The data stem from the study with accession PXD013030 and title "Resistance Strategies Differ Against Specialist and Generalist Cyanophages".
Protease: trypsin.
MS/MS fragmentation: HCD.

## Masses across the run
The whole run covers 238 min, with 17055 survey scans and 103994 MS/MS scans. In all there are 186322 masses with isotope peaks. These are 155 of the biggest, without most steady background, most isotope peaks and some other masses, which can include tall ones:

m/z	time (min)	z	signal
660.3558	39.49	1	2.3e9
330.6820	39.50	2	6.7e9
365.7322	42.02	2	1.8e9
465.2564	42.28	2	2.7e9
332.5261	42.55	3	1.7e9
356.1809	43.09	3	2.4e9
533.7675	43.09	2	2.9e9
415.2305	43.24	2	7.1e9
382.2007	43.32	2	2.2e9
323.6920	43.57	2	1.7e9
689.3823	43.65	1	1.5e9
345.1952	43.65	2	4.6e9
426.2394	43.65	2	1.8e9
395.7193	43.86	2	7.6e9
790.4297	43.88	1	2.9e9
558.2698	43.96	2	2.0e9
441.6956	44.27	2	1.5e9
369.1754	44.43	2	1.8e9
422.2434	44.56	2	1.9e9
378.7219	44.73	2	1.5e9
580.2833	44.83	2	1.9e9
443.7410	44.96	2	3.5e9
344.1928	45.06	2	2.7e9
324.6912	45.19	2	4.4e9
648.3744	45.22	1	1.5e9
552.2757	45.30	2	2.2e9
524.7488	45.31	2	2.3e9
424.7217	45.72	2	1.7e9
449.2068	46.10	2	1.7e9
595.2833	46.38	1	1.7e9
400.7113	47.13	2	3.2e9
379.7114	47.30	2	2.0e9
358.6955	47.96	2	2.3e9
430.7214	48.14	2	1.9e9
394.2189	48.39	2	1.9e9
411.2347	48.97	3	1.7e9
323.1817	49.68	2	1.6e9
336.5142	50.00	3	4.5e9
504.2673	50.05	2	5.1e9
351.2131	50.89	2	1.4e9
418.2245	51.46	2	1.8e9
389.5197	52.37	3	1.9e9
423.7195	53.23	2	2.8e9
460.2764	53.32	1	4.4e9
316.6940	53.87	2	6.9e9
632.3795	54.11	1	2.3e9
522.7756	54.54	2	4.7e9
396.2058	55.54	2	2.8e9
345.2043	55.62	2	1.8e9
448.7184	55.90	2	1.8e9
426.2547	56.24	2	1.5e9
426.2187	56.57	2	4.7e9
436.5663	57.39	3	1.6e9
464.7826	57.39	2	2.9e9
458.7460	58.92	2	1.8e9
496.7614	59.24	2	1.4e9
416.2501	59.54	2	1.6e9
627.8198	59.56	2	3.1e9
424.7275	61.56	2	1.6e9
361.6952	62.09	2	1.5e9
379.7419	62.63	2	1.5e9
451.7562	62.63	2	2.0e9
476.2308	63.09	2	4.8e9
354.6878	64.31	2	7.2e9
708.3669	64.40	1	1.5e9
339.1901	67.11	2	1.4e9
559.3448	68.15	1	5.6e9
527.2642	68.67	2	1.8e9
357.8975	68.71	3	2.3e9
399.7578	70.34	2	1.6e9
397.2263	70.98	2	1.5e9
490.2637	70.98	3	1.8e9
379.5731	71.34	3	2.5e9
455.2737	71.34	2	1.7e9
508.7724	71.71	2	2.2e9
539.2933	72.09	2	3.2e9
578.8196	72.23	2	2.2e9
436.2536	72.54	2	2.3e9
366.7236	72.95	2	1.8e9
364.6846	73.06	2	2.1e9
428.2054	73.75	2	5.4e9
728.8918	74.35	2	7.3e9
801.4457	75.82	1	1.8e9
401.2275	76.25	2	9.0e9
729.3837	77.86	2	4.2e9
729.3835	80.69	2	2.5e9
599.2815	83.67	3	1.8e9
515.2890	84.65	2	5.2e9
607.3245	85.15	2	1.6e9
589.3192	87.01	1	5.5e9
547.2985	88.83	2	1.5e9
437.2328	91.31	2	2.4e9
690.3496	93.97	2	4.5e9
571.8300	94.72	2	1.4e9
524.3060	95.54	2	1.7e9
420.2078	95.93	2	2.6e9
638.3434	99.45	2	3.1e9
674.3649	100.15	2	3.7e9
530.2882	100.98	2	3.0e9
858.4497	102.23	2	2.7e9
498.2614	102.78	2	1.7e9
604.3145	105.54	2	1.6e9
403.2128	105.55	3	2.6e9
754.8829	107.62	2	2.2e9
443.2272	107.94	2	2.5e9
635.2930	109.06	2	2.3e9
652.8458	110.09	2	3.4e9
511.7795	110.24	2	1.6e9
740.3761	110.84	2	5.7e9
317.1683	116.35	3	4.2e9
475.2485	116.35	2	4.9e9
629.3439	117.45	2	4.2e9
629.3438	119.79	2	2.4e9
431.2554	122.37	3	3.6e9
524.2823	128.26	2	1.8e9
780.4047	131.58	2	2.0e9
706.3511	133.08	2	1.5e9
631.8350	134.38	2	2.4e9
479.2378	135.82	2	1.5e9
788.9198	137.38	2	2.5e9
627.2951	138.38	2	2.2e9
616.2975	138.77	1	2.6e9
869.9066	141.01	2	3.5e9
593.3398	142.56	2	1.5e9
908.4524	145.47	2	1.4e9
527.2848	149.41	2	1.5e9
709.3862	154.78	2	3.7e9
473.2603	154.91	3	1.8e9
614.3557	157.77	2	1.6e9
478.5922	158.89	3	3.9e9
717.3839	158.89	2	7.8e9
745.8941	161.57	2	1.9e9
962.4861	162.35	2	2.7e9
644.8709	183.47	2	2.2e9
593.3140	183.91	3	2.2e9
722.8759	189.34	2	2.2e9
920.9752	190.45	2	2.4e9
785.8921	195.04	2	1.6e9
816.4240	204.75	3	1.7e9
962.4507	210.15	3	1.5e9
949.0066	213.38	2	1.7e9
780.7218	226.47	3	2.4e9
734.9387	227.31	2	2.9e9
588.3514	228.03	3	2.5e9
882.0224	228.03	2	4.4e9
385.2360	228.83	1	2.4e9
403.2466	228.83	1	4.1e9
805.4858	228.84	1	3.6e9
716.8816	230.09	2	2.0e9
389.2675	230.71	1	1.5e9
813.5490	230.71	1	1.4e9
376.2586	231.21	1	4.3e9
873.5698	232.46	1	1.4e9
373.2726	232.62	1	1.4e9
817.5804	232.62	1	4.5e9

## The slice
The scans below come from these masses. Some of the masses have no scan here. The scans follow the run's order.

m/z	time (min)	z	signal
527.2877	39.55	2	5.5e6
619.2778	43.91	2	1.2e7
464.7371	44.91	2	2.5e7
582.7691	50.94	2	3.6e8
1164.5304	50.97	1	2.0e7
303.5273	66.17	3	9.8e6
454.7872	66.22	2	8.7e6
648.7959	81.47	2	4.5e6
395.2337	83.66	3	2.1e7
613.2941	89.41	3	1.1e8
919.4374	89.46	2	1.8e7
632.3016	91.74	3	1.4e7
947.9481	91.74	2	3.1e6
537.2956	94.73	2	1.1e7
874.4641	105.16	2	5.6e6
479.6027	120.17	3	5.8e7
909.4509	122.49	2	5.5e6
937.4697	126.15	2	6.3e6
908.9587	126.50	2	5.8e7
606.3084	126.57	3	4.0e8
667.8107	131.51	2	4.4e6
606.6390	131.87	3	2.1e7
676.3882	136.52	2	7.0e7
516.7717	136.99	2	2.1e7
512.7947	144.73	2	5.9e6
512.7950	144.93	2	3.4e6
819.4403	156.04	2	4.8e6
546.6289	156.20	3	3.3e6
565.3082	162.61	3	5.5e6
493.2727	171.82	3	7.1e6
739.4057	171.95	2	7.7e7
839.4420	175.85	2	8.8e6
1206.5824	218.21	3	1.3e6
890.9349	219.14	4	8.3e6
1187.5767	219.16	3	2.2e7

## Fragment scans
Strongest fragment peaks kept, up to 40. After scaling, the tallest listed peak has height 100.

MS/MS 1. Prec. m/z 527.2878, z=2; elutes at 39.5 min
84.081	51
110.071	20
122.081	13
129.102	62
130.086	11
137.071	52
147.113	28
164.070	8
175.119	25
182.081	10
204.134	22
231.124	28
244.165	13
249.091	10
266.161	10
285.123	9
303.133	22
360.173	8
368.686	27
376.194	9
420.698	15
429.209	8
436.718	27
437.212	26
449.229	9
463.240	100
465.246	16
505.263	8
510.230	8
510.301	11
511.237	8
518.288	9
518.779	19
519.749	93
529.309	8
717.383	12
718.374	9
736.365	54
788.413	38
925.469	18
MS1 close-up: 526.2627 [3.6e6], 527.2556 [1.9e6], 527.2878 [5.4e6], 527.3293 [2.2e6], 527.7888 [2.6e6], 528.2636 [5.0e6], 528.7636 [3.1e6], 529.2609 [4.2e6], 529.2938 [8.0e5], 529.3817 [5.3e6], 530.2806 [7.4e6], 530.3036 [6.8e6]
Top candidate: KHALEQAEK, 99%
Peak assignments: 84.081: imm. K-17, 110.071: imm. H, 129.102: y1-18, 130.086: y1-17, 147.113: y1, 266.161: b2, 463.240: y8^2+, 518.779: p-17^2+, 717.383: y6, 788.413: y7, 925.469: y8

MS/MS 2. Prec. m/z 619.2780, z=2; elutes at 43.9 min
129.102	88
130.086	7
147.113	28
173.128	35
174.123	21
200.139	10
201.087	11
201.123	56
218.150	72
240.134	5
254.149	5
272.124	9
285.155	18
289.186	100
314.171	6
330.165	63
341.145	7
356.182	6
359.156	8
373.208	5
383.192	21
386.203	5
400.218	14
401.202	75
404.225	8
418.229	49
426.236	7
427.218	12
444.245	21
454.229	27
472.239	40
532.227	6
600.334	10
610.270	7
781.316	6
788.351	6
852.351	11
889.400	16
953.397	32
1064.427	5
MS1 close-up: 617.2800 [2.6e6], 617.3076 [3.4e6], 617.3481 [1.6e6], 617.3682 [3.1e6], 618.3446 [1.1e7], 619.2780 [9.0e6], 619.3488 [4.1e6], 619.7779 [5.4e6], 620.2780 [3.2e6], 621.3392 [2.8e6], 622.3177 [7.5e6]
Top candidate: [Carbamidomethyl]-VQTAM[Oxidation]DDGATR, 40%
Peak assignments: 129.102: a1, 285.155: b2, 386.203: b3, 404.225: y4, 532.227: y10-18^2+, 610.270: p-18^2+, 781.316: y7, 788.351: y8-64, 852.351: y8, 889.400: y9-64, 953.397: y9, 1064.427: y10-17

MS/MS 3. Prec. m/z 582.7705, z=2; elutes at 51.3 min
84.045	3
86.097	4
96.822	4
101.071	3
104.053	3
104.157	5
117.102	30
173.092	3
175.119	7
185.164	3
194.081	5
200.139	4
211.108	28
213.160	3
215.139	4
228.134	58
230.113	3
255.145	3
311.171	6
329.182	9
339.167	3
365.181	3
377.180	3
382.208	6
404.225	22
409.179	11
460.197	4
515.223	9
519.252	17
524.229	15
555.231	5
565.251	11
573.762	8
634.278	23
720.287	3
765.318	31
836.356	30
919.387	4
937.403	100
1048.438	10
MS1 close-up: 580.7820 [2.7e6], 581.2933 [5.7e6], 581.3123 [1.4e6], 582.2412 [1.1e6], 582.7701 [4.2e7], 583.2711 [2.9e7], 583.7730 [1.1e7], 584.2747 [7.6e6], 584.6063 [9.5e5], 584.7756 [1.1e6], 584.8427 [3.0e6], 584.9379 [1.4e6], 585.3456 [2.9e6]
Top candidate: VQTAMDDGATR, 99%
Peak assignments: 84.045: imm. Q-17, 101.071: imm. Q, 104.053: imm. M, 173.092: internal TA, 175.119: y1, 200.139: a2, 211.108: b2-17, 228.134: b2, 230.113: internal QT, 311.171: b3-18, 329.182: b3, 382.208: b4-18, 404.225: y4, 460.197: y9-18^2+, 519.252: y5, 524.229: y10-18^2+, 573.762: p-18^2+, 634.278: y6, 765.318: y7, 836.356: y8, 919.387: y9-18, 937.403: y9, 1048.438: y10-17

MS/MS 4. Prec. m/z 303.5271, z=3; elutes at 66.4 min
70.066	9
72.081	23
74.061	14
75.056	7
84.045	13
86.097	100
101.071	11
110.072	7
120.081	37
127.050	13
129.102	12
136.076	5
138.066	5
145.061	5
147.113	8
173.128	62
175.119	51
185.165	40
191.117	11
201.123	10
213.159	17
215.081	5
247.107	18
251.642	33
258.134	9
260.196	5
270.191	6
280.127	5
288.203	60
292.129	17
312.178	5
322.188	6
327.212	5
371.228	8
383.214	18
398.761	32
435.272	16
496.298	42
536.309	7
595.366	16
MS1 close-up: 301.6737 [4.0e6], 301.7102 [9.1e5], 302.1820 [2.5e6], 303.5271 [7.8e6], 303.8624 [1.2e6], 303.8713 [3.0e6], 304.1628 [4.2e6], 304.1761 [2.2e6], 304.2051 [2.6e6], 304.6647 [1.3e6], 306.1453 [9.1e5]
Top candidate: TVIVIAHR, 99%
Peak assignments: 72.081: imm. V, 74.061: a1, 86.097: imm. L/I, 110.072: imm. H, 173.128: a2, 175.119: y1, 185.165: internal VI-28, 201.123: b2, 213.159: internal VI, 312.178: y2, 322.188: internal IAH, 383.214: y3, 496.298: y4, 595.366: y5

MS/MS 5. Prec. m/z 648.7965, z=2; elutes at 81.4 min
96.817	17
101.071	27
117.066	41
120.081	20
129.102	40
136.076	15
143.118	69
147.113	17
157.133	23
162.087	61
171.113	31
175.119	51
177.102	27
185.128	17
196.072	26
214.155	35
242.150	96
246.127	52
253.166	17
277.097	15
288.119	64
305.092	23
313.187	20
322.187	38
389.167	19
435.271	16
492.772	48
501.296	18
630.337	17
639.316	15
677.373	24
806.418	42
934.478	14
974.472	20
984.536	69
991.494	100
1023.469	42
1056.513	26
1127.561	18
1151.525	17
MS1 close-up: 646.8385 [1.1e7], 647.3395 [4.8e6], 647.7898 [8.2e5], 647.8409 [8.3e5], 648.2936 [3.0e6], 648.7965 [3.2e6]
Top candidate: C[Carbamidomethyl]IGATTPEEYR, 45%
Peak assignments: 136.076: imm. Y, 175.119: y1, 246.127: a2, 389.167: y6-17^2+, 1023.469: y9

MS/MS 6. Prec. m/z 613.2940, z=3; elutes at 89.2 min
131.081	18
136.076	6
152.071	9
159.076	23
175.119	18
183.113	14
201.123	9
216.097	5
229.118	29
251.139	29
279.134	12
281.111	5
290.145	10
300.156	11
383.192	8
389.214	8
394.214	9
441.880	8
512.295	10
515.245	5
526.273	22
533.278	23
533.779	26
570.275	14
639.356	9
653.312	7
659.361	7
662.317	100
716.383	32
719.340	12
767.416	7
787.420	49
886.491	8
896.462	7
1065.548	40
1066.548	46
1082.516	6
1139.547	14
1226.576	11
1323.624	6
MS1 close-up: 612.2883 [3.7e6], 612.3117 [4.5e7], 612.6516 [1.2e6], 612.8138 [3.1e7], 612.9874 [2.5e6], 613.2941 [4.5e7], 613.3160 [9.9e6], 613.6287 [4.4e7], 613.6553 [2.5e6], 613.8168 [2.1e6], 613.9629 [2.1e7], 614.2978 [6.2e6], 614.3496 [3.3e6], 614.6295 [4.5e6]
Top candidate: LDATNPSGGEEQIHVDR, 99%
Peak assignments: 175.119: y1, 201.123: a2, 216.097: internal TN, 229.118: b2, 290.145: y2, 300.156: b3, 383.192: b4-18, 389.214: y3, 515.245: b5, 526.273: y4, 570.275: y10^2+, 639.356: y5, 653.312: y12-18^2+, 662.317: y12^2+, 719.340: y13^2+, 767.416: y6, 896.462: y7, 1082.516: y9, 1139.547: y10, 1226.576: y11, 1323.624: y12

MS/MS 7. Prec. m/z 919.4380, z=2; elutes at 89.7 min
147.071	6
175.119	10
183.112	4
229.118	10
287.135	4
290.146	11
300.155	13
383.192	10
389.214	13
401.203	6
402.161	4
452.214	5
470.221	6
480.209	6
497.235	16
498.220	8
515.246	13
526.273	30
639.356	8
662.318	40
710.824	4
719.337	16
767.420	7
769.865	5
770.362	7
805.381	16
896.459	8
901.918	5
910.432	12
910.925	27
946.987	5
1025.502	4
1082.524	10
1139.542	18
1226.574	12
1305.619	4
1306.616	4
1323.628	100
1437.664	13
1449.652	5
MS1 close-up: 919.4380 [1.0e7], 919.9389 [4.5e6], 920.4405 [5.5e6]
Same neutral mass as scan 6, in a different charge state. Shared peaks include that scan's y6, y7, y9, y10, y11, y12, y12^2+ and y13^2+.
Top candidate: LDATNPSGGEEQIHVDR, 99%
Peak assignments: 175.119: y1, 229.118: b2, 287.135: internal ATN, 290.146: y2, 300.155: b3, 383.192: b4-18, 389.214: y3, 401.203: b4, 402.161: internal DATN, 497.235: b5-18, 498.220: b5-17, 515.246: b5, 526.273: y4, 639.356: y5, 662.318: y12^2+, 710.824: y13-17^2+, 719.337: y13^2+, 767.420: y6, 769.865: y14^2+, 770.362: y14^2+ isotope, 805.381: y15^2+, 896.459: y7, 910.432: p-18^2+, 910.925: p-17^2+, 1025.502: y8, 1082.524: y9, 1139.542: y10, 1226.574: y11, 1305.619: y12-18, 1306.616: y12-18 isotope, 1323.628: y12, 1437.664: y13, 1449.652: b14

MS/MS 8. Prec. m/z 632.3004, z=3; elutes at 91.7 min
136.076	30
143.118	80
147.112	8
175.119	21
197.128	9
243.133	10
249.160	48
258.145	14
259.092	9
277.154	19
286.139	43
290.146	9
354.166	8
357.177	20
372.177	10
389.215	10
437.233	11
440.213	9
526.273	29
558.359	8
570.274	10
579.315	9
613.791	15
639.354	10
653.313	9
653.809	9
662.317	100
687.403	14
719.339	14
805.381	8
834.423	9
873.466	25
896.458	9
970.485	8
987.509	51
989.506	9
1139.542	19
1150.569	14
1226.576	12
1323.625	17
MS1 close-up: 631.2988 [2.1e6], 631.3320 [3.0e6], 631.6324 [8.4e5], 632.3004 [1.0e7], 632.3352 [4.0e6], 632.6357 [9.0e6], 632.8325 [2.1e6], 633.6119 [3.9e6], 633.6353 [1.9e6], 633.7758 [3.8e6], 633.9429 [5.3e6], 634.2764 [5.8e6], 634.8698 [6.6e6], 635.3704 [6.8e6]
Compared with scan 7, this peptide measures about 57.02 Da heavier. Shared peaks include that scan's y5, y7, y10, y11, y12, y12^2+, y13^2+ and y15^2+. Moved by the same mass: scan 7's b2 to 286.139, b3 to 357.177.
Top candidate: [Carbamidomethyl]-LDATNPSGGEEQIHVDR, 60%; else LD[Carbamidomethyl]ATNPSGGEEQIHVDR, 10%
Same sequence; the site is what is uncertain.
Peak assignments (best match): 143.118: a1, 175.119: y1, 258.145: a2, 259.092: internal EE, 286.139: b2, 290.146: y2, 357.177: b3, 389.215: y3, 440.213: b4-18, 526.273: y4, 570.274: y10^2+, 613.791: y11^2+, 639.354: y5, 653.313: y12-18^2+, 653.809: y12-17^2+, 662.317: y12^2+, 719.339: y13^2+, 805.381: y15^2+, 896.458: y7, 1139.542: y10, 1226.576: y11, 1323.625: y12

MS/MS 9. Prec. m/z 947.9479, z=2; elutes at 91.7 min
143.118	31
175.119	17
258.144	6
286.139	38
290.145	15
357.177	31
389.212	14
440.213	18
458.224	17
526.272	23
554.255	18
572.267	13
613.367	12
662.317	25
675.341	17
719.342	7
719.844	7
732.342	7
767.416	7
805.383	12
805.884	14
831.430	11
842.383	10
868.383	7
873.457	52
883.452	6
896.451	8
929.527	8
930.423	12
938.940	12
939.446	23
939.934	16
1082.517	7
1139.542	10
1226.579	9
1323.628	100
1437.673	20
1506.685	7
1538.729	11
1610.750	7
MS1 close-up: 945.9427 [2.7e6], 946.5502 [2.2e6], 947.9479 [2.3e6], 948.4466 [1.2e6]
Against scan 7, the neutral mass is about 57.02 Da heavier. Shared peaks include scan 7's y9, y10, y11, y12, y12^2+, y13, y13^2+ and y15^2+. Moved by the same mass: scan 7's b2 to 286.139, b3 to 357.177, b4 to 458.224, b5 to 572.267, b14 to 1506.685.
Top candidate: [Carbamidomethyl]-LDATNPSGGEEQIHVDR, 60%; else LD[Carbamidomethyl]ATNPSGGEEQIHVDR, 10%
Same sequence; the site is what is uncertain.
Peak assignments (best match): 143.118: a1, 175.119: y1, 258.144: a2, 286.139: b2, 290.145: y2, 357.177: b3, 389.212: y3, 440.213: b4-18, 458.224: b4, 526.272: y4, 554.255: b5-18, 572.267: b5, 662.317: y12^2+, 719.342: y13^2+, 719.844: y13^2+ isotope, 767.416: y6, 805.383: y15^2+, 805.884: y15^2+ isotope, 896.451: y7, 938.940: p-18^2+, 939.446: p-18^2+ isotope, 1082.517: y9, 1139.542: y10, 1226.579: y11, 1323.628: y12, 1437.673: y13, 1506.685: b14, 1538.729: y14

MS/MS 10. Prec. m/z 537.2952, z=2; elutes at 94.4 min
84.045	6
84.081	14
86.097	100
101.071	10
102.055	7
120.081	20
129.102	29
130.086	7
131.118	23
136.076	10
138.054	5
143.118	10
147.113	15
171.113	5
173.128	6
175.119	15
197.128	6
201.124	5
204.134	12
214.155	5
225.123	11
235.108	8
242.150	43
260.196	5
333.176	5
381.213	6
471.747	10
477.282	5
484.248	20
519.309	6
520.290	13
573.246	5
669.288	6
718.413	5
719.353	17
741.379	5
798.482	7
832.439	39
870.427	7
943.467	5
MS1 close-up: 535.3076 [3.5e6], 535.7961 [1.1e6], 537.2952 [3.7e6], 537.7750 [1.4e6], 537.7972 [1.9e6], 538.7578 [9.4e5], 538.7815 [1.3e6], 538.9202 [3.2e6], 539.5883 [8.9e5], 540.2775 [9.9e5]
Top candidate: LQISDQEIK, 99%
Peak assignments: 84.045: imm. E-18, 84.081: imm. K-17, 86.097: imm. L/I, 101.071: imm. Q, 102.055: imm. E, 129.102: y1-18, 130.086: y1-17, 147.113: y1, 173.128: internal IS-28, 201.124: internal IS, 214.155: a2, 225.123: b2-17, 242.150: b2, 260.196: y2, 471.747: y8-18^2+, 719.353: y6, 832.439: y7, 943.467: y8-17

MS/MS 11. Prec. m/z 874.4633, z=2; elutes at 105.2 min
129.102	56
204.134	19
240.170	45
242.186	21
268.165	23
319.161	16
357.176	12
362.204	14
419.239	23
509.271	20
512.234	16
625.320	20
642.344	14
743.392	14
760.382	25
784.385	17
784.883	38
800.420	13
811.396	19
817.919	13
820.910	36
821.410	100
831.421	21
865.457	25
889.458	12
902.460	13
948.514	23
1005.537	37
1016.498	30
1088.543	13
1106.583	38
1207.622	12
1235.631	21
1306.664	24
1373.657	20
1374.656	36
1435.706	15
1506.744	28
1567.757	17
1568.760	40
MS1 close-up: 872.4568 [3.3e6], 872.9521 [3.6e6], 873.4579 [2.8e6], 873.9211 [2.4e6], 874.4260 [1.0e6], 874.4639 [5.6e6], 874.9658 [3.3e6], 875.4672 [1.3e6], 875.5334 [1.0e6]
Top candidate: LKAEAETGPSGVVFGGTK, 99%
Peak assignments: 129.102: y1-18, 242.186: b2, 362.204: y4, 509.271: y5, 625.320: b6-17, 642.344: b6, 743.392: b7, 800.420: b8, 817.919: y17^2+, 865.457: p-18^2+, 948.514: y10, 1005.537: y11, 1106.583: y12, 1235.631: y13, 1306.664: y14, 1435.706: y15, 1506.744: y16

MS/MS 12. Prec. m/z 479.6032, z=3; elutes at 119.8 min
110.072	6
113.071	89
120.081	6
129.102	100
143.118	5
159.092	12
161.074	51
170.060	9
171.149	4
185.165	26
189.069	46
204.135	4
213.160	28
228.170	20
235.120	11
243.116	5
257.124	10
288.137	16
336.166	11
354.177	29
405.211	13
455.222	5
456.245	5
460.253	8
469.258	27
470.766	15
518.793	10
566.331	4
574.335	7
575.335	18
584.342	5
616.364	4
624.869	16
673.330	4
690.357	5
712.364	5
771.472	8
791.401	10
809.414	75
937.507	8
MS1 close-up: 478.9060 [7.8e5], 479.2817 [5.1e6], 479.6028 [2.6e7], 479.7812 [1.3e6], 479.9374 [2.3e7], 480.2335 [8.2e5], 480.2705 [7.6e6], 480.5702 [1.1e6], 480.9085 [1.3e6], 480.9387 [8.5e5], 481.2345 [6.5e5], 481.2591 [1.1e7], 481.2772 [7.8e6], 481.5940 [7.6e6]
Top candidate: GMVLVKPGSITPHT, 99%
Peak assignments: 110.072: imm. H, 161.074: a2, 185.165: internal VL-28, 189.069: b2, 213.160: internal VL, 228.170: internal VK, 235.120: internal PH, 257.124: y2, 288.137: b3, 336.166: y3-18, 354.177: y3, 405.211: y8^2+, 455.222: y4, 456.245: internal PGSIT, 460.253: y9-18^2+, 469.258: y9^2+, 518.793: y10^2+, 566.331: y11-18^2+, 575.335: y11^2+, 624.869: y12^2+, 712.364: y7, 791.401: y8-18, 809.414: y8, 937.507: y9

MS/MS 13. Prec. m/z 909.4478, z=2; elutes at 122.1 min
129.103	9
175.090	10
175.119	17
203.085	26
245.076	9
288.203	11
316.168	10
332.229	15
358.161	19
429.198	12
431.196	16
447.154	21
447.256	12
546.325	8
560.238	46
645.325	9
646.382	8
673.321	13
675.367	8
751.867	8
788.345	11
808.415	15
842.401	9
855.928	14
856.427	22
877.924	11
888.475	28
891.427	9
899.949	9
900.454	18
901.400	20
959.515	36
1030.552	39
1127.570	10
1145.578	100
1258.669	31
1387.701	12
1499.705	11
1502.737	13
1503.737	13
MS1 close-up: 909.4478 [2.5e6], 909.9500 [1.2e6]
Top candidate: MAIDEIN[Deamidated]AAGGVEVDGKK, 99%
Peak assignments: 129.103: y1-18, 175.090: a2, 203.085: b2, 245.076: internal DE, 316.168: b3, 332.229: y3, 358.161: internal IDE, 429.198: internal AIDE, 431.196: b4, 447.256: y4, 546.325: y5, 560.238: b5, 645.325: a6, 673.321: b6, 675.367: y6, 751.867: y15^2+, 788.345: b7, 808.415: y16^2+, 888.475: y9, 959.515: y10, 1030.552: y11, 1127.570: y12-18, 1145.578: y12, 1258.669: y13, 1387.701: y14, 1502.737: y15, 1503.737: y15 isotope

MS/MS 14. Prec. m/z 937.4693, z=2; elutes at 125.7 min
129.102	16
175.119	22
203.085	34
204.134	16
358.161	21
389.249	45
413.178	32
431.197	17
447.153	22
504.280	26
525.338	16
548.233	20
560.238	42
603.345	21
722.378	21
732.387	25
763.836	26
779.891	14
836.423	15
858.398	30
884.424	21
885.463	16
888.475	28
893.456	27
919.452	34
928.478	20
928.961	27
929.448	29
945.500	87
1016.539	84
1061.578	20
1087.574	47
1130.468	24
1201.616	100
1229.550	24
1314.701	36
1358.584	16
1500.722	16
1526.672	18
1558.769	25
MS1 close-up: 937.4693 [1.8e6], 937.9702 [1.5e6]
Against scan 13, the neutral mass is about 56.04 Da heavier. The peaks in common include scan 13's b2, b4 and b5. Moved by the same mass, divided by the ion's charge: that scan's y12 to 1201.616, y13 to 1314.701, y15 to 1558.769, y15^2+ to 779.891, y16^2+ to 836.423.
Top candidate: MAIDEINAAGGVEVDGK[Carbamidomethyl]K, 60%; else MAIDEINAAGGVEVDGKK[Carbamidomethyl], 10%
Same sequence; the site is what is uncertain.
Peak assignments (best match): 129.102: y1-18, 203.085: b2, 358.161: internal IDE, 389.249: y3, 431.197: b4, 504.280: y4, 560.238: b5, 603.345: y5, 722.378: y14^2+, 732.387: y6, 779.891: y15^2+, 836.423: y16^2+, 858.398: b8, 888.475: y8, 928.961: p-17^2+, 929.448: b9, 945.500: y9, 1016.539: y10, 1087.574: y11, 1201.616: y12, 1314.701: y13, 1558.769: y15

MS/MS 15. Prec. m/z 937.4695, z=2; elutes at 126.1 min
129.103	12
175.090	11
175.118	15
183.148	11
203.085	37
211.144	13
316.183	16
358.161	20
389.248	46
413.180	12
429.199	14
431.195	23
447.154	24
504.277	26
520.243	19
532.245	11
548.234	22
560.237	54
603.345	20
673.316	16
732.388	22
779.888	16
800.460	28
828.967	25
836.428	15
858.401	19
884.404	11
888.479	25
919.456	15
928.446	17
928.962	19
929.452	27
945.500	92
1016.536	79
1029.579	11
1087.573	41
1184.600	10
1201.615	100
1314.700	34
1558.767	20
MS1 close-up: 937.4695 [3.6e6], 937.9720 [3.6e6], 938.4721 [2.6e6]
Compared with scan 13, the neutral mass is about 56.04 Da heavier. The peaks in common include scan 13's b2, b4, b5 and b6. Moved by the same mass, divided by the ion's charge: that scan's y12 to 1201.615, y13 to 1314.700, y15 to 1558.767, y15^2+ to 779.888, y16^2+ to 836.428.
Top candidate: MAIDEINAAGGVEVDGK[Carbamidomethyl]K, 75%
Peak assignments: 129.103: y1-18, 175.090: a2, 203.085: b2, 358.161: internal IDE, 389.248: y3, 413.180: b4-18, 429.199: internal AIDE, 431.195: b4, 504.277: y4, 532.245: a5, 560.237: b5, 603.345: y5, 673.316: b6, 732.388: y6, 779.888: y15^2+, 836.428: y16^2+, 858.401: b8, 888.479: y8, 928.962: p-17^2+, 945.500: y9, 1016.536: y10, 1087.573: y11, 1201.615: y12, 1314.700: y13, 1558.767: y15

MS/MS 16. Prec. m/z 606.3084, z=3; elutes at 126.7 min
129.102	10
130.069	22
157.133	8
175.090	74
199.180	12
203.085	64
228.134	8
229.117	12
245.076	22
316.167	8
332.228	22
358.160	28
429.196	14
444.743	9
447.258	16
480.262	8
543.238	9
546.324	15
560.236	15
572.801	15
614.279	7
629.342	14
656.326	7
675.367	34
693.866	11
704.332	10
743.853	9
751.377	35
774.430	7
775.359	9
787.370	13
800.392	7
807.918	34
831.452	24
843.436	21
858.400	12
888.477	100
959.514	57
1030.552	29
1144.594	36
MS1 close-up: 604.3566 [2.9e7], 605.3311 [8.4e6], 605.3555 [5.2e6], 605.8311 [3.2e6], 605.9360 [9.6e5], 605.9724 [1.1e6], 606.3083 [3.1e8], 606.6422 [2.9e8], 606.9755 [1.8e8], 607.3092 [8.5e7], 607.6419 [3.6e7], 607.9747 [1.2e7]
Against scan 13, this peptide measures about 0.98 Da lighter. Recurring here: that scan's b5, y3, y4, y5, y6, y9, y10 and y11. Moved by the same mass, divided by the ion's charge: that scan's b7 to 787.370, y12 to 1144.594, y15^2+ to 751.377, y16^2+ to 807.918.
Top candidate: MAIDEINAAGGVEVDGKK, 99%
Peak assignments: 129.102: y1-18, 175.090: a2, 203.085: b2, 228.134: internal IN, 229.117: internal ID, 245.076: internal DE, 316.167: b3, 332.228: y3, 358.160: internal IDE, 429.196: internal AIDE, 444.743: y9^2+, 447.258: y4, 480.262: y10^2+, 546.324: y5, 560.236: b5, 572.801: y12^2+, 629.342: y13^2+, 675.367: y6, 693.866: y14^2+, 751.377: y15^2+, 774.430: y7, 787.370: b7, 807.918: y16^2+, 831.452: y8, 843.436: y17^2+, 858.400: b8, 888.477: y9, 959.514: y10, 1030.552: y11, 1144.594: y12

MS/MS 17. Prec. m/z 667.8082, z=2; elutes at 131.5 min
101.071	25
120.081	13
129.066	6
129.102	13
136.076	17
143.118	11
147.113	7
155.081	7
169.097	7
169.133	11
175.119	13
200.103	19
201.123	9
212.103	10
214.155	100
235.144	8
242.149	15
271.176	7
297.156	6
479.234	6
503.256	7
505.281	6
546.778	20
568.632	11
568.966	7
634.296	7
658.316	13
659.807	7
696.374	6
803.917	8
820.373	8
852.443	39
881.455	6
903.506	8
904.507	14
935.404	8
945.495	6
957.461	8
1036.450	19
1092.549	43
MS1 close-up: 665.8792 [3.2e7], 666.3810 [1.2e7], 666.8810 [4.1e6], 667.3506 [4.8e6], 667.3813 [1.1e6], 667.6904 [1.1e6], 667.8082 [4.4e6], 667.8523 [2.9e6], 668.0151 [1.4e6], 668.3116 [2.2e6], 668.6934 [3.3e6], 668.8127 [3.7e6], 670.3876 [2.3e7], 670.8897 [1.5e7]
Top candidate: GAAVTDWMAQER, 99%
Peak assignments: 101.071: a2, 129.066: b2, 175.119: y1, 200.103: b3, 242.149: internal AAV, 503.256: y4, 634.296: y5, 820.373: y6, 935.404: y7, 1036.450: y8

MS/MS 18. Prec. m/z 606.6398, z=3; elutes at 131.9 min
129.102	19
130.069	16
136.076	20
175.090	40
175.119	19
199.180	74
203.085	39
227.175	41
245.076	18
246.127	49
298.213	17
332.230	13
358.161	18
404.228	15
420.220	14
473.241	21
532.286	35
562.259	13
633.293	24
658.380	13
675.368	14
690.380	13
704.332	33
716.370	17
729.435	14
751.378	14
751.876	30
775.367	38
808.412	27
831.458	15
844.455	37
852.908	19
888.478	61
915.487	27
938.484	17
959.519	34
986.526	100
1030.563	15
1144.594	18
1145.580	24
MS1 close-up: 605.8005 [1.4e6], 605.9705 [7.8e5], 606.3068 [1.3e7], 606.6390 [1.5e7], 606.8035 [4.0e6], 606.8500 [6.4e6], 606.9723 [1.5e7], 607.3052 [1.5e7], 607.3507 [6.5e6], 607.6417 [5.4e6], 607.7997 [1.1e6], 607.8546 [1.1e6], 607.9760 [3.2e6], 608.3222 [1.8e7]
The same neutral mass as scan 13, in a different charge state, but 10 min later. Shared peaks include scan 13's y3, y6, y9, y10, y11, y12, y15^2+ and y16^2+.
Top candidate: MAIDEIN[Deamidated]AAGGVEVDGKK, 50%; else MAIDEINAAGGVEVDGKK as its M+1 isotope, 35%
Either deamidation, or the instrument picked a heavier isotope.
Peak assignments (best match): 129.102: y1-18, 175.090: a2, 203.085: b2, 332.230: y3, 358.161: internal IDE, 675.368: y6, 751.876: y15^2+, 808.412: y16^2+, 831.458: y8, 888.478: y9, 959.519: y10, 1030.563: y11, 1145.580: y12

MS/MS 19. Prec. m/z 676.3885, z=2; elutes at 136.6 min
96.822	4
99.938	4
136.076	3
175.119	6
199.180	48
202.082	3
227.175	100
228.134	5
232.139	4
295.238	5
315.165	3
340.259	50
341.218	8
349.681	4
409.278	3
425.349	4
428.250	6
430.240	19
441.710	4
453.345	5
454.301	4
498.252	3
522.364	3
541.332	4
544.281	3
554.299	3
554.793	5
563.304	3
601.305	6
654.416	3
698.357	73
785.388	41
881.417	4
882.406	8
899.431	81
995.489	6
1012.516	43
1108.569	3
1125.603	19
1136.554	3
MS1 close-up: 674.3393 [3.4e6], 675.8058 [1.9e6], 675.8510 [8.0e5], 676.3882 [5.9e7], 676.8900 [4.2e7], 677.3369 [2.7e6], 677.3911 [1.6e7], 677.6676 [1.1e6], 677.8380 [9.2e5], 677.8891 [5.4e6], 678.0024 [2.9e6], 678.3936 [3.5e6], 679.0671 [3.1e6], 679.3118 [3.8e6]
Top candidate: LLLLNSPGNPTGR, 99%
Peak assignments: 175.119: y1, 199.180: a2, 202.082: internal NS, 227.175: b2, 228.134: internal LN, 232.139: y2, 315.165: internal LNS, 340.259: b3, 341.218: internal LLN, 349.681: y7^2+, 425.349: a4, 428.250: internal LLNS, 430.240: y4, 441.710: y9-17^2+, 453.345: b4, 454.301: internal LLLN, 498.252: y10-17^2+, 544.281: y5, 554.299: y11-18^2+, 554.793: y11-17^2+, 563.304: y11^2+, 601.305: y6, 654.416: b6, 698.357: y7, 785.388: y8, 881.417: y9-18, 882.406: y9-17, 899.431: y9, 995.489: y10-17, 1012.516: y10, 1108.569: y11-17, 1125.603: y11

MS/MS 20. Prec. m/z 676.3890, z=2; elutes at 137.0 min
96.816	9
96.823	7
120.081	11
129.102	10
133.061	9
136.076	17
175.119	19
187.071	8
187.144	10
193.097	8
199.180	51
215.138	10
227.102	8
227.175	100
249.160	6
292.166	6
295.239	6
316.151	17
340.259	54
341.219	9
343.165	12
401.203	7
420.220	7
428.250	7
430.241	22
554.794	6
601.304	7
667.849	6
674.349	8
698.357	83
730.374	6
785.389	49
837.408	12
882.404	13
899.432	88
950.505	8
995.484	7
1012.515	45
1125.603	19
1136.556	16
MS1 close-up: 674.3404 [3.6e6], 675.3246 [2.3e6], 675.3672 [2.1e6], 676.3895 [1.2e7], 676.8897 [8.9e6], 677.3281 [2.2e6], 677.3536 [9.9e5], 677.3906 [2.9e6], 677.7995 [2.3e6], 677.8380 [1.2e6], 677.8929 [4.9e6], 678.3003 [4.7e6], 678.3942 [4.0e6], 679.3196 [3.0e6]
The same precursor as scan 19 and at about the same time. Recurring here: scan 19's y1, y4, y6, y7, y8, y9, y10 and y11.
Top candidate: LLLLNSPGNPTGR, 99%
Peak assignments: 175.119: y1, 199.180: a2, 227.175: b2, 340.259: b3, 341.219: internal LLN, 428.250: internal LLNS, 430.241: y4, 554.794: y11-17^2+, 601.304: y6, 698.357: y7, 785.389: y8, 882.404: y9-17, 899.432: y9, 995.484: y10-17, 1012.515: y10, 1125.603: y11

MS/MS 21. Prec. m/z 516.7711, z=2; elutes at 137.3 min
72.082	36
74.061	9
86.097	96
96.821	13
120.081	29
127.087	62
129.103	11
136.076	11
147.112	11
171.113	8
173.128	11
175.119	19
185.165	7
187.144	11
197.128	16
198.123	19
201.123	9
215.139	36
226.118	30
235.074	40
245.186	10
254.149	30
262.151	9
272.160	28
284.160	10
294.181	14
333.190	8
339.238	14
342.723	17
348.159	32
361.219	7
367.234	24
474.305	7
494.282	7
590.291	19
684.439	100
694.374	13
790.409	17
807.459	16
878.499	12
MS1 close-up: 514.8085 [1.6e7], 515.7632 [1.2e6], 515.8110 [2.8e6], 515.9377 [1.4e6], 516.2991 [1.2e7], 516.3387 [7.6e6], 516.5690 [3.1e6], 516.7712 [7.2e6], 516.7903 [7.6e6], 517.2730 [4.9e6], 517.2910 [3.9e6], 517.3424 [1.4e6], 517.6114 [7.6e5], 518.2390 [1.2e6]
Top candidate: ELSLEQWK, 99%
Peak assignments: 86.097: imm. L/I, 129.103: y1-18, 147.112: y1, 215.139: a2, 333.190: y2, 590.291: y4, 790.409: y6

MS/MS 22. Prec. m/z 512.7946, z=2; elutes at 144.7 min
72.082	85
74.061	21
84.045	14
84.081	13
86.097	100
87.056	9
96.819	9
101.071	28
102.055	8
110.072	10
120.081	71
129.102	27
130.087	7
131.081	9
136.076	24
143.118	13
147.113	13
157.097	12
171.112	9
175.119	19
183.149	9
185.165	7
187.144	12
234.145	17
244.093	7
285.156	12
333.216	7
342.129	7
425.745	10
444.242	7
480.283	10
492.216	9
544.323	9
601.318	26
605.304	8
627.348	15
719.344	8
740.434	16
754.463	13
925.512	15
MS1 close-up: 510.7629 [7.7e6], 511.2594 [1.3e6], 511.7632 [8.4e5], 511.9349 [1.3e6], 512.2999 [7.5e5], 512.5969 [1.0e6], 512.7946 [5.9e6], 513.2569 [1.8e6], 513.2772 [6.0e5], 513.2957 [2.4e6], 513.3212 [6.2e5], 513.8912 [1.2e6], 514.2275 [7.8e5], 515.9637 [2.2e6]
Top candidate: VGQLFFVSK, 99%
Peak assignments: 72.082: imm. V, 84.045: imm. Q-17, 84.081: imm. K-17, 86.097: imm. L/I, 101.071: imm. Q, 120.081: imm. F, 129.102: a2, 130.087: y1-17, 147.113: y1, 157.097: b2, 234.145: y2, 285.156: b3, 333.216: y3, 425.745: y7-18^2+, 480.283: y4, 627.348: y5, 740.434: y6, 925.512: y8

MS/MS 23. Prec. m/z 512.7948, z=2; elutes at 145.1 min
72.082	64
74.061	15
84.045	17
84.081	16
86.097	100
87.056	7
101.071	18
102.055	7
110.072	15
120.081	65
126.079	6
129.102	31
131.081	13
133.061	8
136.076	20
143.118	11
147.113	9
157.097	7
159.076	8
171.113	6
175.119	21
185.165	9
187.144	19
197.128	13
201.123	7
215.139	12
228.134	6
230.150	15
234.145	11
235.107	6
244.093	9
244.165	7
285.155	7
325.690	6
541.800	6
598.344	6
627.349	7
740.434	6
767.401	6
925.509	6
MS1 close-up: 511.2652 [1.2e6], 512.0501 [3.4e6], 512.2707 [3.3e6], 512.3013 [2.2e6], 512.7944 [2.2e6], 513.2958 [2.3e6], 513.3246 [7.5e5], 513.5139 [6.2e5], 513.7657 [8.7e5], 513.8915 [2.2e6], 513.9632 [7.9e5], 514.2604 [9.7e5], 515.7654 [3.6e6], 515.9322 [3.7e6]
The same precursor as scan 22 and at about the same time. Shared peaks include scan 22's b2, b3, y1, y2, y5, y6 and y8.
Top candidate: VGQLFFVSK, 85%
Peak assignments: 72.082: imm. V, 84.045: imm. Q-17, 84.081: imm. K-17, 86.097: imm. L/I, 101.071: imm. Q, 120.081: imm. F, 129.102: a2, 147.113: y1, 157.097: b2, 234.145: y2, 285.155: b3, 627.349: y5, 740.434: y6, 925.509: y8

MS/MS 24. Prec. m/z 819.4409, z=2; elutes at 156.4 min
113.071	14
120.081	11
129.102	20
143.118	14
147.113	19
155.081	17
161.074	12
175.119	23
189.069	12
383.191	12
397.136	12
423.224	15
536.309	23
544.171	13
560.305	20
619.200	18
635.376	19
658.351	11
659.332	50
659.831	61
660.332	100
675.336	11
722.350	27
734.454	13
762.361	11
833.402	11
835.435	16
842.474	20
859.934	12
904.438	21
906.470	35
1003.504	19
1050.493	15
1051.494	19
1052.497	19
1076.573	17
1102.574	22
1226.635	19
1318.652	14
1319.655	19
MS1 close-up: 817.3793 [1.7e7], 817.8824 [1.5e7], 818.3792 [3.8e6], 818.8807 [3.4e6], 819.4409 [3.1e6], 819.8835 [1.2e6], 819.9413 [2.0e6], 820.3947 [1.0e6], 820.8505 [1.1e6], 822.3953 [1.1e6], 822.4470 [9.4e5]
Top candidate: PPDLIVVAASN[Deamidated]GENLK, 98%
Peak assignments: 129.102: y1-18, 147.113: y1, 423.224: b4, 536.309: b5, 560.305: y5, 635.376: b6, 675.336: y6, 734.454: b7, 762.361: y7, 833.402: y8, 904.438: y9, 1003.504: y10, 1102.574: y11

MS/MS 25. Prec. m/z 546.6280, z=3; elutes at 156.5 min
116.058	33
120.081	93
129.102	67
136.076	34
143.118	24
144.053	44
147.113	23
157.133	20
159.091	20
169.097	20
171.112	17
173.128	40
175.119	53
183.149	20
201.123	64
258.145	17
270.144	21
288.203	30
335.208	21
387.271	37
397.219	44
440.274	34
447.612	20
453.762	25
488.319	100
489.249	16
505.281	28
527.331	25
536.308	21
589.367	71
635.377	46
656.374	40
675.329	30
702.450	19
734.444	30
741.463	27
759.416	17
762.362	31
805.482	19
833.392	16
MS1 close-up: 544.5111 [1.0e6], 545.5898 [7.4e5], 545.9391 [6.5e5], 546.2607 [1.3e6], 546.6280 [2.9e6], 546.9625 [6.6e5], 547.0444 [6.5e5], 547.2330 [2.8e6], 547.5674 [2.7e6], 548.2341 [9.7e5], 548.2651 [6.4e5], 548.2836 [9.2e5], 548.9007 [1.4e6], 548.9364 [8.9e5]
The same neutral mass as scan 24, at another charge and at about the same time. Recurring here: that scan's b5, b6, b7, y1, y6, y7 and y8.
Top candidate: PPDLIVVAASN[Deamidated]GENLK, 70%; else PPDLIVVAASNGEN[Deamidated]LK, 10%
Same sequence; the site is what is uncertain.
Peak assignments (best match): 129.102: y1-18, 147.113: y1, 536.308: b5, 635.377: b6, 675.329: y6, 734.444: b7, 762.362: y7, 805.482: b8, 833.392: y8

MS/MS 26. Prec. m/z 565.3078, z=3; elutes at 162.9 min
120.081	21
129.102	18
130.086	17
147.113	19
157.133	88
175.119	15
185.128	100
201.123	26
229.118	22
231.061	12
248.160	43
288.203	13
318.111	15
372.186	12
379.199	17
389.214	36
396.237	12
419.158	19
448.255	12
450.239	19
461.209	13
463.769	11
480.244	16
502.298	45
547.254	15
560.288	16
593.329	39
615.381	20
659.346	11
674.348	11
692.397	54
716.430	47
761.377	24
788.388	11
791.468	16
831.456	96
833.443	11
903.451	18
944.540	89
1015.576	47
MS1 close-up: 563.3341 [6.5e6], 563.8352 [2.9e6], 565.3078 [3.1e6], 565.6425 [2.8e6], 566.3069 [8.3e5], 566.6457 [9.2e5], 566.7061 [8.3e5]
Top candidate: [Carbamidomethyl]-PPDLIVVAASNGENLK, 30%; else PPD[Carbamidomethyl]LIVVAASNGENLK, 5%
Same sequence; the site is what is uncertain.
Peak assignments (best match): 129.102: y1-18, 130.086: y1-17, 147.113: y1, 372.186: y7-18^2+, 480.244: b4, 593.329: b5, 674.348: y6, 692.397: b6, 761.377: y7, 791.468: b7, 903.451: y9

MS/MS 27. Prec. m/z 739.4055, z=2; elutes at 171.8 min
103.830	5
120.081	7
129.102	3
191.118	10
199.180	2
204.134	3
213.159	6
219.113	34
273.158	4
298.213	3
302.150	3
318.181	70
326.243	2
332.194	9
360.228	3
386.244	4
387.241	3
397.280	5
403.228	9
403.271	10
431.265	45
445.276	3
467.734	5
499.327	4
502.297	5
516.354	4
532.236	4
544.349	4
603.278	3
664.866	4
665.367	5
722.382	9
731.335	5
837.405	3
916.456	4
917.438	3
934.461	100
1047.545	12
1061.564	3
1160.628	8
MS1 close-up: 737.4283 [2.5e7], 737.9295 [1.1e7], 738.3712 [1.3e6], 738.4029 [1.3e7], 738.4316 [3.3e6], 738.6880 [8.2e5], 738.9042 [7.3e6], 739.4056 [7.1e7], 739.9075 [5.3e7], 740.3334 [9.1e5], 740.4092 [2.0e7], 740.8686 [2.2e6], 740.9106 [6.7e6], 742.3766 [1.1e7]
Top candidate: AFVLIPDGYVAQGK, 99%
Peak assignments: 120.081: imm. F, 129.102: y1-18, 191.118: a2, 204.134: y2, 213.159: internal VL, 219.113: b2, 318.181: b3, 326.243: internal VLI, 332.194: y3, 360.228: internal FVL, 403.228: y4, 403.271: a4, 431.265: b4, 467.734: y9^2+, 502.297: y5, 516.354: a5, 532.236: internal PDGYV, 544.349: b5, 603.278: internal PDGYVA, 665.367: y6, 722.382: y7, 837.405: y8, 916.456: y9-18, 917.438: y9-17, 934.461: y9, 1047.545: y10, 1160.628: y11

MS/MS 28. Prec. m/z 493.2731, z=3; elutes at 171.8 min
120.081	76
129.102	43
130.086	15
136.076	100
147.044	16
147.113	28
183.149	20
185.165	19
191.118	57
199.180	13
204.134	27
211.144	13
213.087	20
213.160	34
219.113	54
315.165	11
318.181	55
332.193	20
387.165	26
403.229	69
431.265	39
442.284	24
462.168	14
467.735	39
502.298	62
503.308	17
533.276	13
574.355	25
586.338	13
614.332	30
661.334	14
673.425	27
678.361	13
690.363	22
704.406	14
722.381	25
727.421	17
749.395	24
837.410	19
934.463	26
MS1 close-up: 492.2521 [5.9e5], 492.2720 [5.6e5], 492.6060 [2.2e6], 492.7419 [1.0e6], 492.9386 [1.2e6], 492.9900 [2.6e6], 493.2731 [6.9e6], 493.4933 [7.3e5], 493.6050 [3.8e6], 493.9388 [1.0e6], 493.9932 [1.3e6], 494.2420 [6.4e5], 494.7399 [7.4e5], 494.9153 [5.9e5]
The same neutral mass as scan 27, in a different charge state and at about the same time. Recurring here: that scan's y2, y3, y4, y5, y7, y8, y9 and y9^2+.
Top candidate: AFVLIPDGYVAQGK, 99%
Peak assignments: 120.081: imm. F, 129.102: y1-18, 130.086: y1-17, 136.076: imm. Y, 147.113: y1, 183.149: internal IP-28, 185.165: internal VL-28, 191.118: a2, 204.134: y2, 211.144: internal IP, 213.087: internal PD, 213.160: internal VL, 219.113: b2, 315.165: y3-17, 318.181: b3, 332.193: y3, 403.229: y4, 431.265: b4, 467.735: y9^2+, 502.298: y5, 722.381: y7, 837.410: y8, 934.463: y9

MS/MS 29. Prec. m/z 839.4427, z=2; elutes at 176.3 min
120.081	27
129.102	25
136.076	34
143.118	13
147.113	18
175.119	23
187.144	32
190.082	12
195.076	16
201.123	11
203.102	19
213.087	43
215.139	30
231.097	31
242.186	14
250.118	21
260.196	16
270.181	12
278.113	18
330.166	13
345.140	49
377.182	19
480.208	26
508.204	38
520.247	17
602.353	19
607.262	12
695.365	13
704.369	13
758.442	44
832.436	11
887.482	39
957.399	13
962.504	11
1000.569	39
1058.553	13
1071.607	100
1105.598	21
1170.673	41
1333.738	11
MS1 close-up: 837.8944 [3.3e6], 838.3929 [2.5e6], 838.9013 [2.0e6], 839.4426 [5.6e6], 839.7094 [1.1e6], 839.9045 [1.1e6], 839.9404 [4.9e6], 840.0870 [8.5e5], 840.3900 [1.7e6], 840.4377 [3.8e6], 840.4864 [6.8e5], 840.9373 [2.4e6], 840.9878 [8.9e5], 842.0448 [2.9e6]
Top candidate: TENYVALEGVNLDIK, 90%
Peak assignments: 129.102: y1-18, 136.076: imm. Y, 147.113: y1, 203.102: a2, 213.087: b2-18, 231.097: b2, 242.186: y2-18, 250.118: internal NY-28, 260.196: y2, 278.113: internal NY, 345.140: b3, 377.182: internal NYV, 480.208: a4, 508.204: b4, 602.353: y5, 758.442: y7, 887.482: y8, 1000.569: y9, 1071.607: y10, 1170.673: y11, 1333.738: y12

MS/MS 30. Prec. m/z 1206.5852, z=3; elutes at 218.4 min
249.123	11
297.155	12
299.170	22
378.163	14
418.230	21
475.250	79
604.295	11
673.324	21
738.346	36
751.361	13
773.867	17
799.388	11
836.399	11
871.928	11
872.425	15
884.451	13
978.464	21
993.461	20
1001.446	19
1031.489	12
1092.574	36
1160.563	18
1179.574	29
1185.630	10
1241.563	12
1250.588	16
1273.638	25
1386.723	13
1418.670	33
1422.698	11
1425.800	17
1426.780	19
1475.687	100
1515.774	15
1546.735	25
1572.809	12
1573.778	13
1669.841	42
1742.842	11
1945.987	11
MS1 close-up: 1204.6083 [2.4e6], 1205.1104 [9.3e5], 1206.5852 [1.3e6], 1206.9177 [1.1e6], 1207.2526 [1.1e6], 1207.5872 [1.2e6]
Top candidate: IGQITADGQFEILESTDGPVAPQAWNQFEPSSK[Carbamidomethyl], 20%; else IGQITADGQFEILESTDGPVAPQAWNQFE[Carbamidomethyl]PSSK, 10%
Same sequence; the site is what is uncertain.
Peak assignments (best match): 297.155: internal APQ, 299.170: b3, 475.250: y4, 604.295: y5, 738.346: y12^2+, 751.361: y6, 773.867: y13^2+, 871.928: y15^2+, 872.425: y15^2+ isotope, 884.451: b9, 993.461: y8, 1160.563: b11, 1250.588: y10, 1273.638: b12, 1386.723: b13, 1475.687: y12, 1515.774: b14, 1546.735: y13, 1742.842: y15

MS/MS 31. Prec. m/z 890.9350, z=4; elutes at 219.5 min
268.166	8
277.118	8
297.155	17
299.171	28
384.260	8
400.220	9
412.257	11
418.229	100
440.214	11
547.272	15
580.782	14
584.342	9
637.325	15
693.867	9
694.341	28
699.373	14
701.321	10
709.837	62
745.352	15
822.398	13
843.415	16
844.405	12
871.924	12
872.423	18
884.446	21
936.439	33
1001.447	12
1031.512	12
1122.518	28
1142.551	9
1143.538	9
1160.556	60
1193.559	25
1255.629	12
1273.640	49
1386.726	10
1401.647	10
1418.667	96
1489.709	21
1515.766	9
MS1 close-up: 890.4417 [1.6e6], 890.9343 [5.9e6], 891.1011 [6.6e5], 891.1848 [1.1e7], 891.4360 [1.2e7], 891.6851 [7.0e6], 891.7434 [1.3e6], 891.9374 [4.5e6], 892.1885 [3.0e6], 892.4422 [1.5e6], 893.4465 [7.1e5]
Top candidate: IGQITADGQFEILESTDGPVAPQAWNQFEPSSK, 99%
Peak assignments: 268.166: internal PVA, 277.118: internal FE, 297.155: internal APQ, 299.171: b3, 384.260: a4, 400.220: y4-18, 412.257: b4, 418.229: y4, 547.272: y5, 584.342: b6, 694.341: y6, 699.373: b7, 701.321: y12-17^2+, 709.837: y12^2+, 745.352: y13^2+, 822.398: y7, 843.415: y15^2+, 871.924: y16^2+, 872.423: y16^2+ isotope, 884.446: b9, 936.439: y8, 1031.512: b10, 1122.518: y9, 1142.551: b11-18, 1143.538: b11-17, 1160.556: b11, 1193.559: y10, 1255.629: b12-18, 1273.640: b12, 1386.726: b13, 1401.647: y12-17, 1418.667: y12, 1489.709: y13, 1515.766: b14

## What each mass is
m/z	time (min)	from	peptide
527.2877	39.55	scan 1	KHALEQAEK
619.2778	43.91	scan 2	[Carbamidomethyl]-VQTAM[Oxidation]DDGATR (only a guess)
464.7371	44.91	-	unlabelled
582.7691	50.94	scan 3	VQTAMDDGATR
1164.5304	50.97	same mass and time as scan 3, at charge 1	VQTAMDDGATR
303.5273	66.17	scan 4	TVIVIAHR
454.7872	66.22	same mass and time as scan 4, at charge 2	TVIVIAHR
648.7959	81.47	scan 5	C[Carbamidomethyl]IGATTPEEYR (only a guess)
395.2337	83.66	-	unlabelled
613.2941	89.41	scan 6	LDATNPSGGEEQIHVDR
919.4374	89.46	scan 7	LDATNPSGGEEQIHVDR
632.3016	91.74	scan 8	[Carbamidomethyl]-LDATNPSGGEEQIHVDR (uncertain)
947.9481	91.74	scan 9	[Carbamidomethyl]-LDATNPSGGEEQIHVDR (uncertain)
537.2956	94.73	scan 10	LQISDQEIK
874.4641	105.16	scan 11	LKAEAETGPSGVVFGGTK
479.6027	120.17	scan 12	GMVLVKPGSITPHT
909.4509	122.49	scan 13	MAIDEIN[Deamidated]AAGGVEVDGKK
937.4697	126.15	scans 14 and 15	MAIDEINAAGGVEVDGK[Carbamidomethyl]K (uncertain)
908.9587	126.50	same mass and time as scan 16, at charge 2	MAIDEINAAGGVEVDGKK
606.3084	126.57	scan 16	MAIDEINAAGGVEVDGKK
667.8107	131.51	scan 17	GAAVTDWMAQER
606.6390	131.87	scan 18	MAIDEIN[Deamidated]AAGGVEVDGKK (uncertain)
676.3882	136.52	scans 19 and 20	LLLLNSPGNPTGR
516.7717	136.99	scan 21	ELSLEQWK
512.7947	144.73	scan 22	VGQLFFVSK
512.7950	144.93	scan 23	VGQLFFVSK
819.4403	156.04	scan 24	PPDLIVVAASN[Deamidated]GENLK
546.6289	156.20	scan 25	PPDLIVVAASN[Deamidated]GENLK (uncertain)
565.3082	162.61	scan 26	[Carbamidomethyl]-PPDLIVVAASNGENLK (only a guess)
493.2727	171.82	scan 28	AFVLIPDGYVAQGK
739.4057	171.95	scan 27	AFVLIPDGYVAQGK
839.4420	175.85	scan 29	TENYVALEGVNLDIK
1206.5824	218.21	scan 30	IGQITADGQFEILESTDGPVAPQAWNQFEPSSK[Carbamidomethyl] (only a guess)
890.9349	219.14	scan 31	IGQITADGQFEILESTDGPVAPQAWNQFEPSSK
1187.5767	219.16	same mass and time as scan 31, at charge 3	IGQITADGQFEILESTDGPVAPQAWNQFEPSSK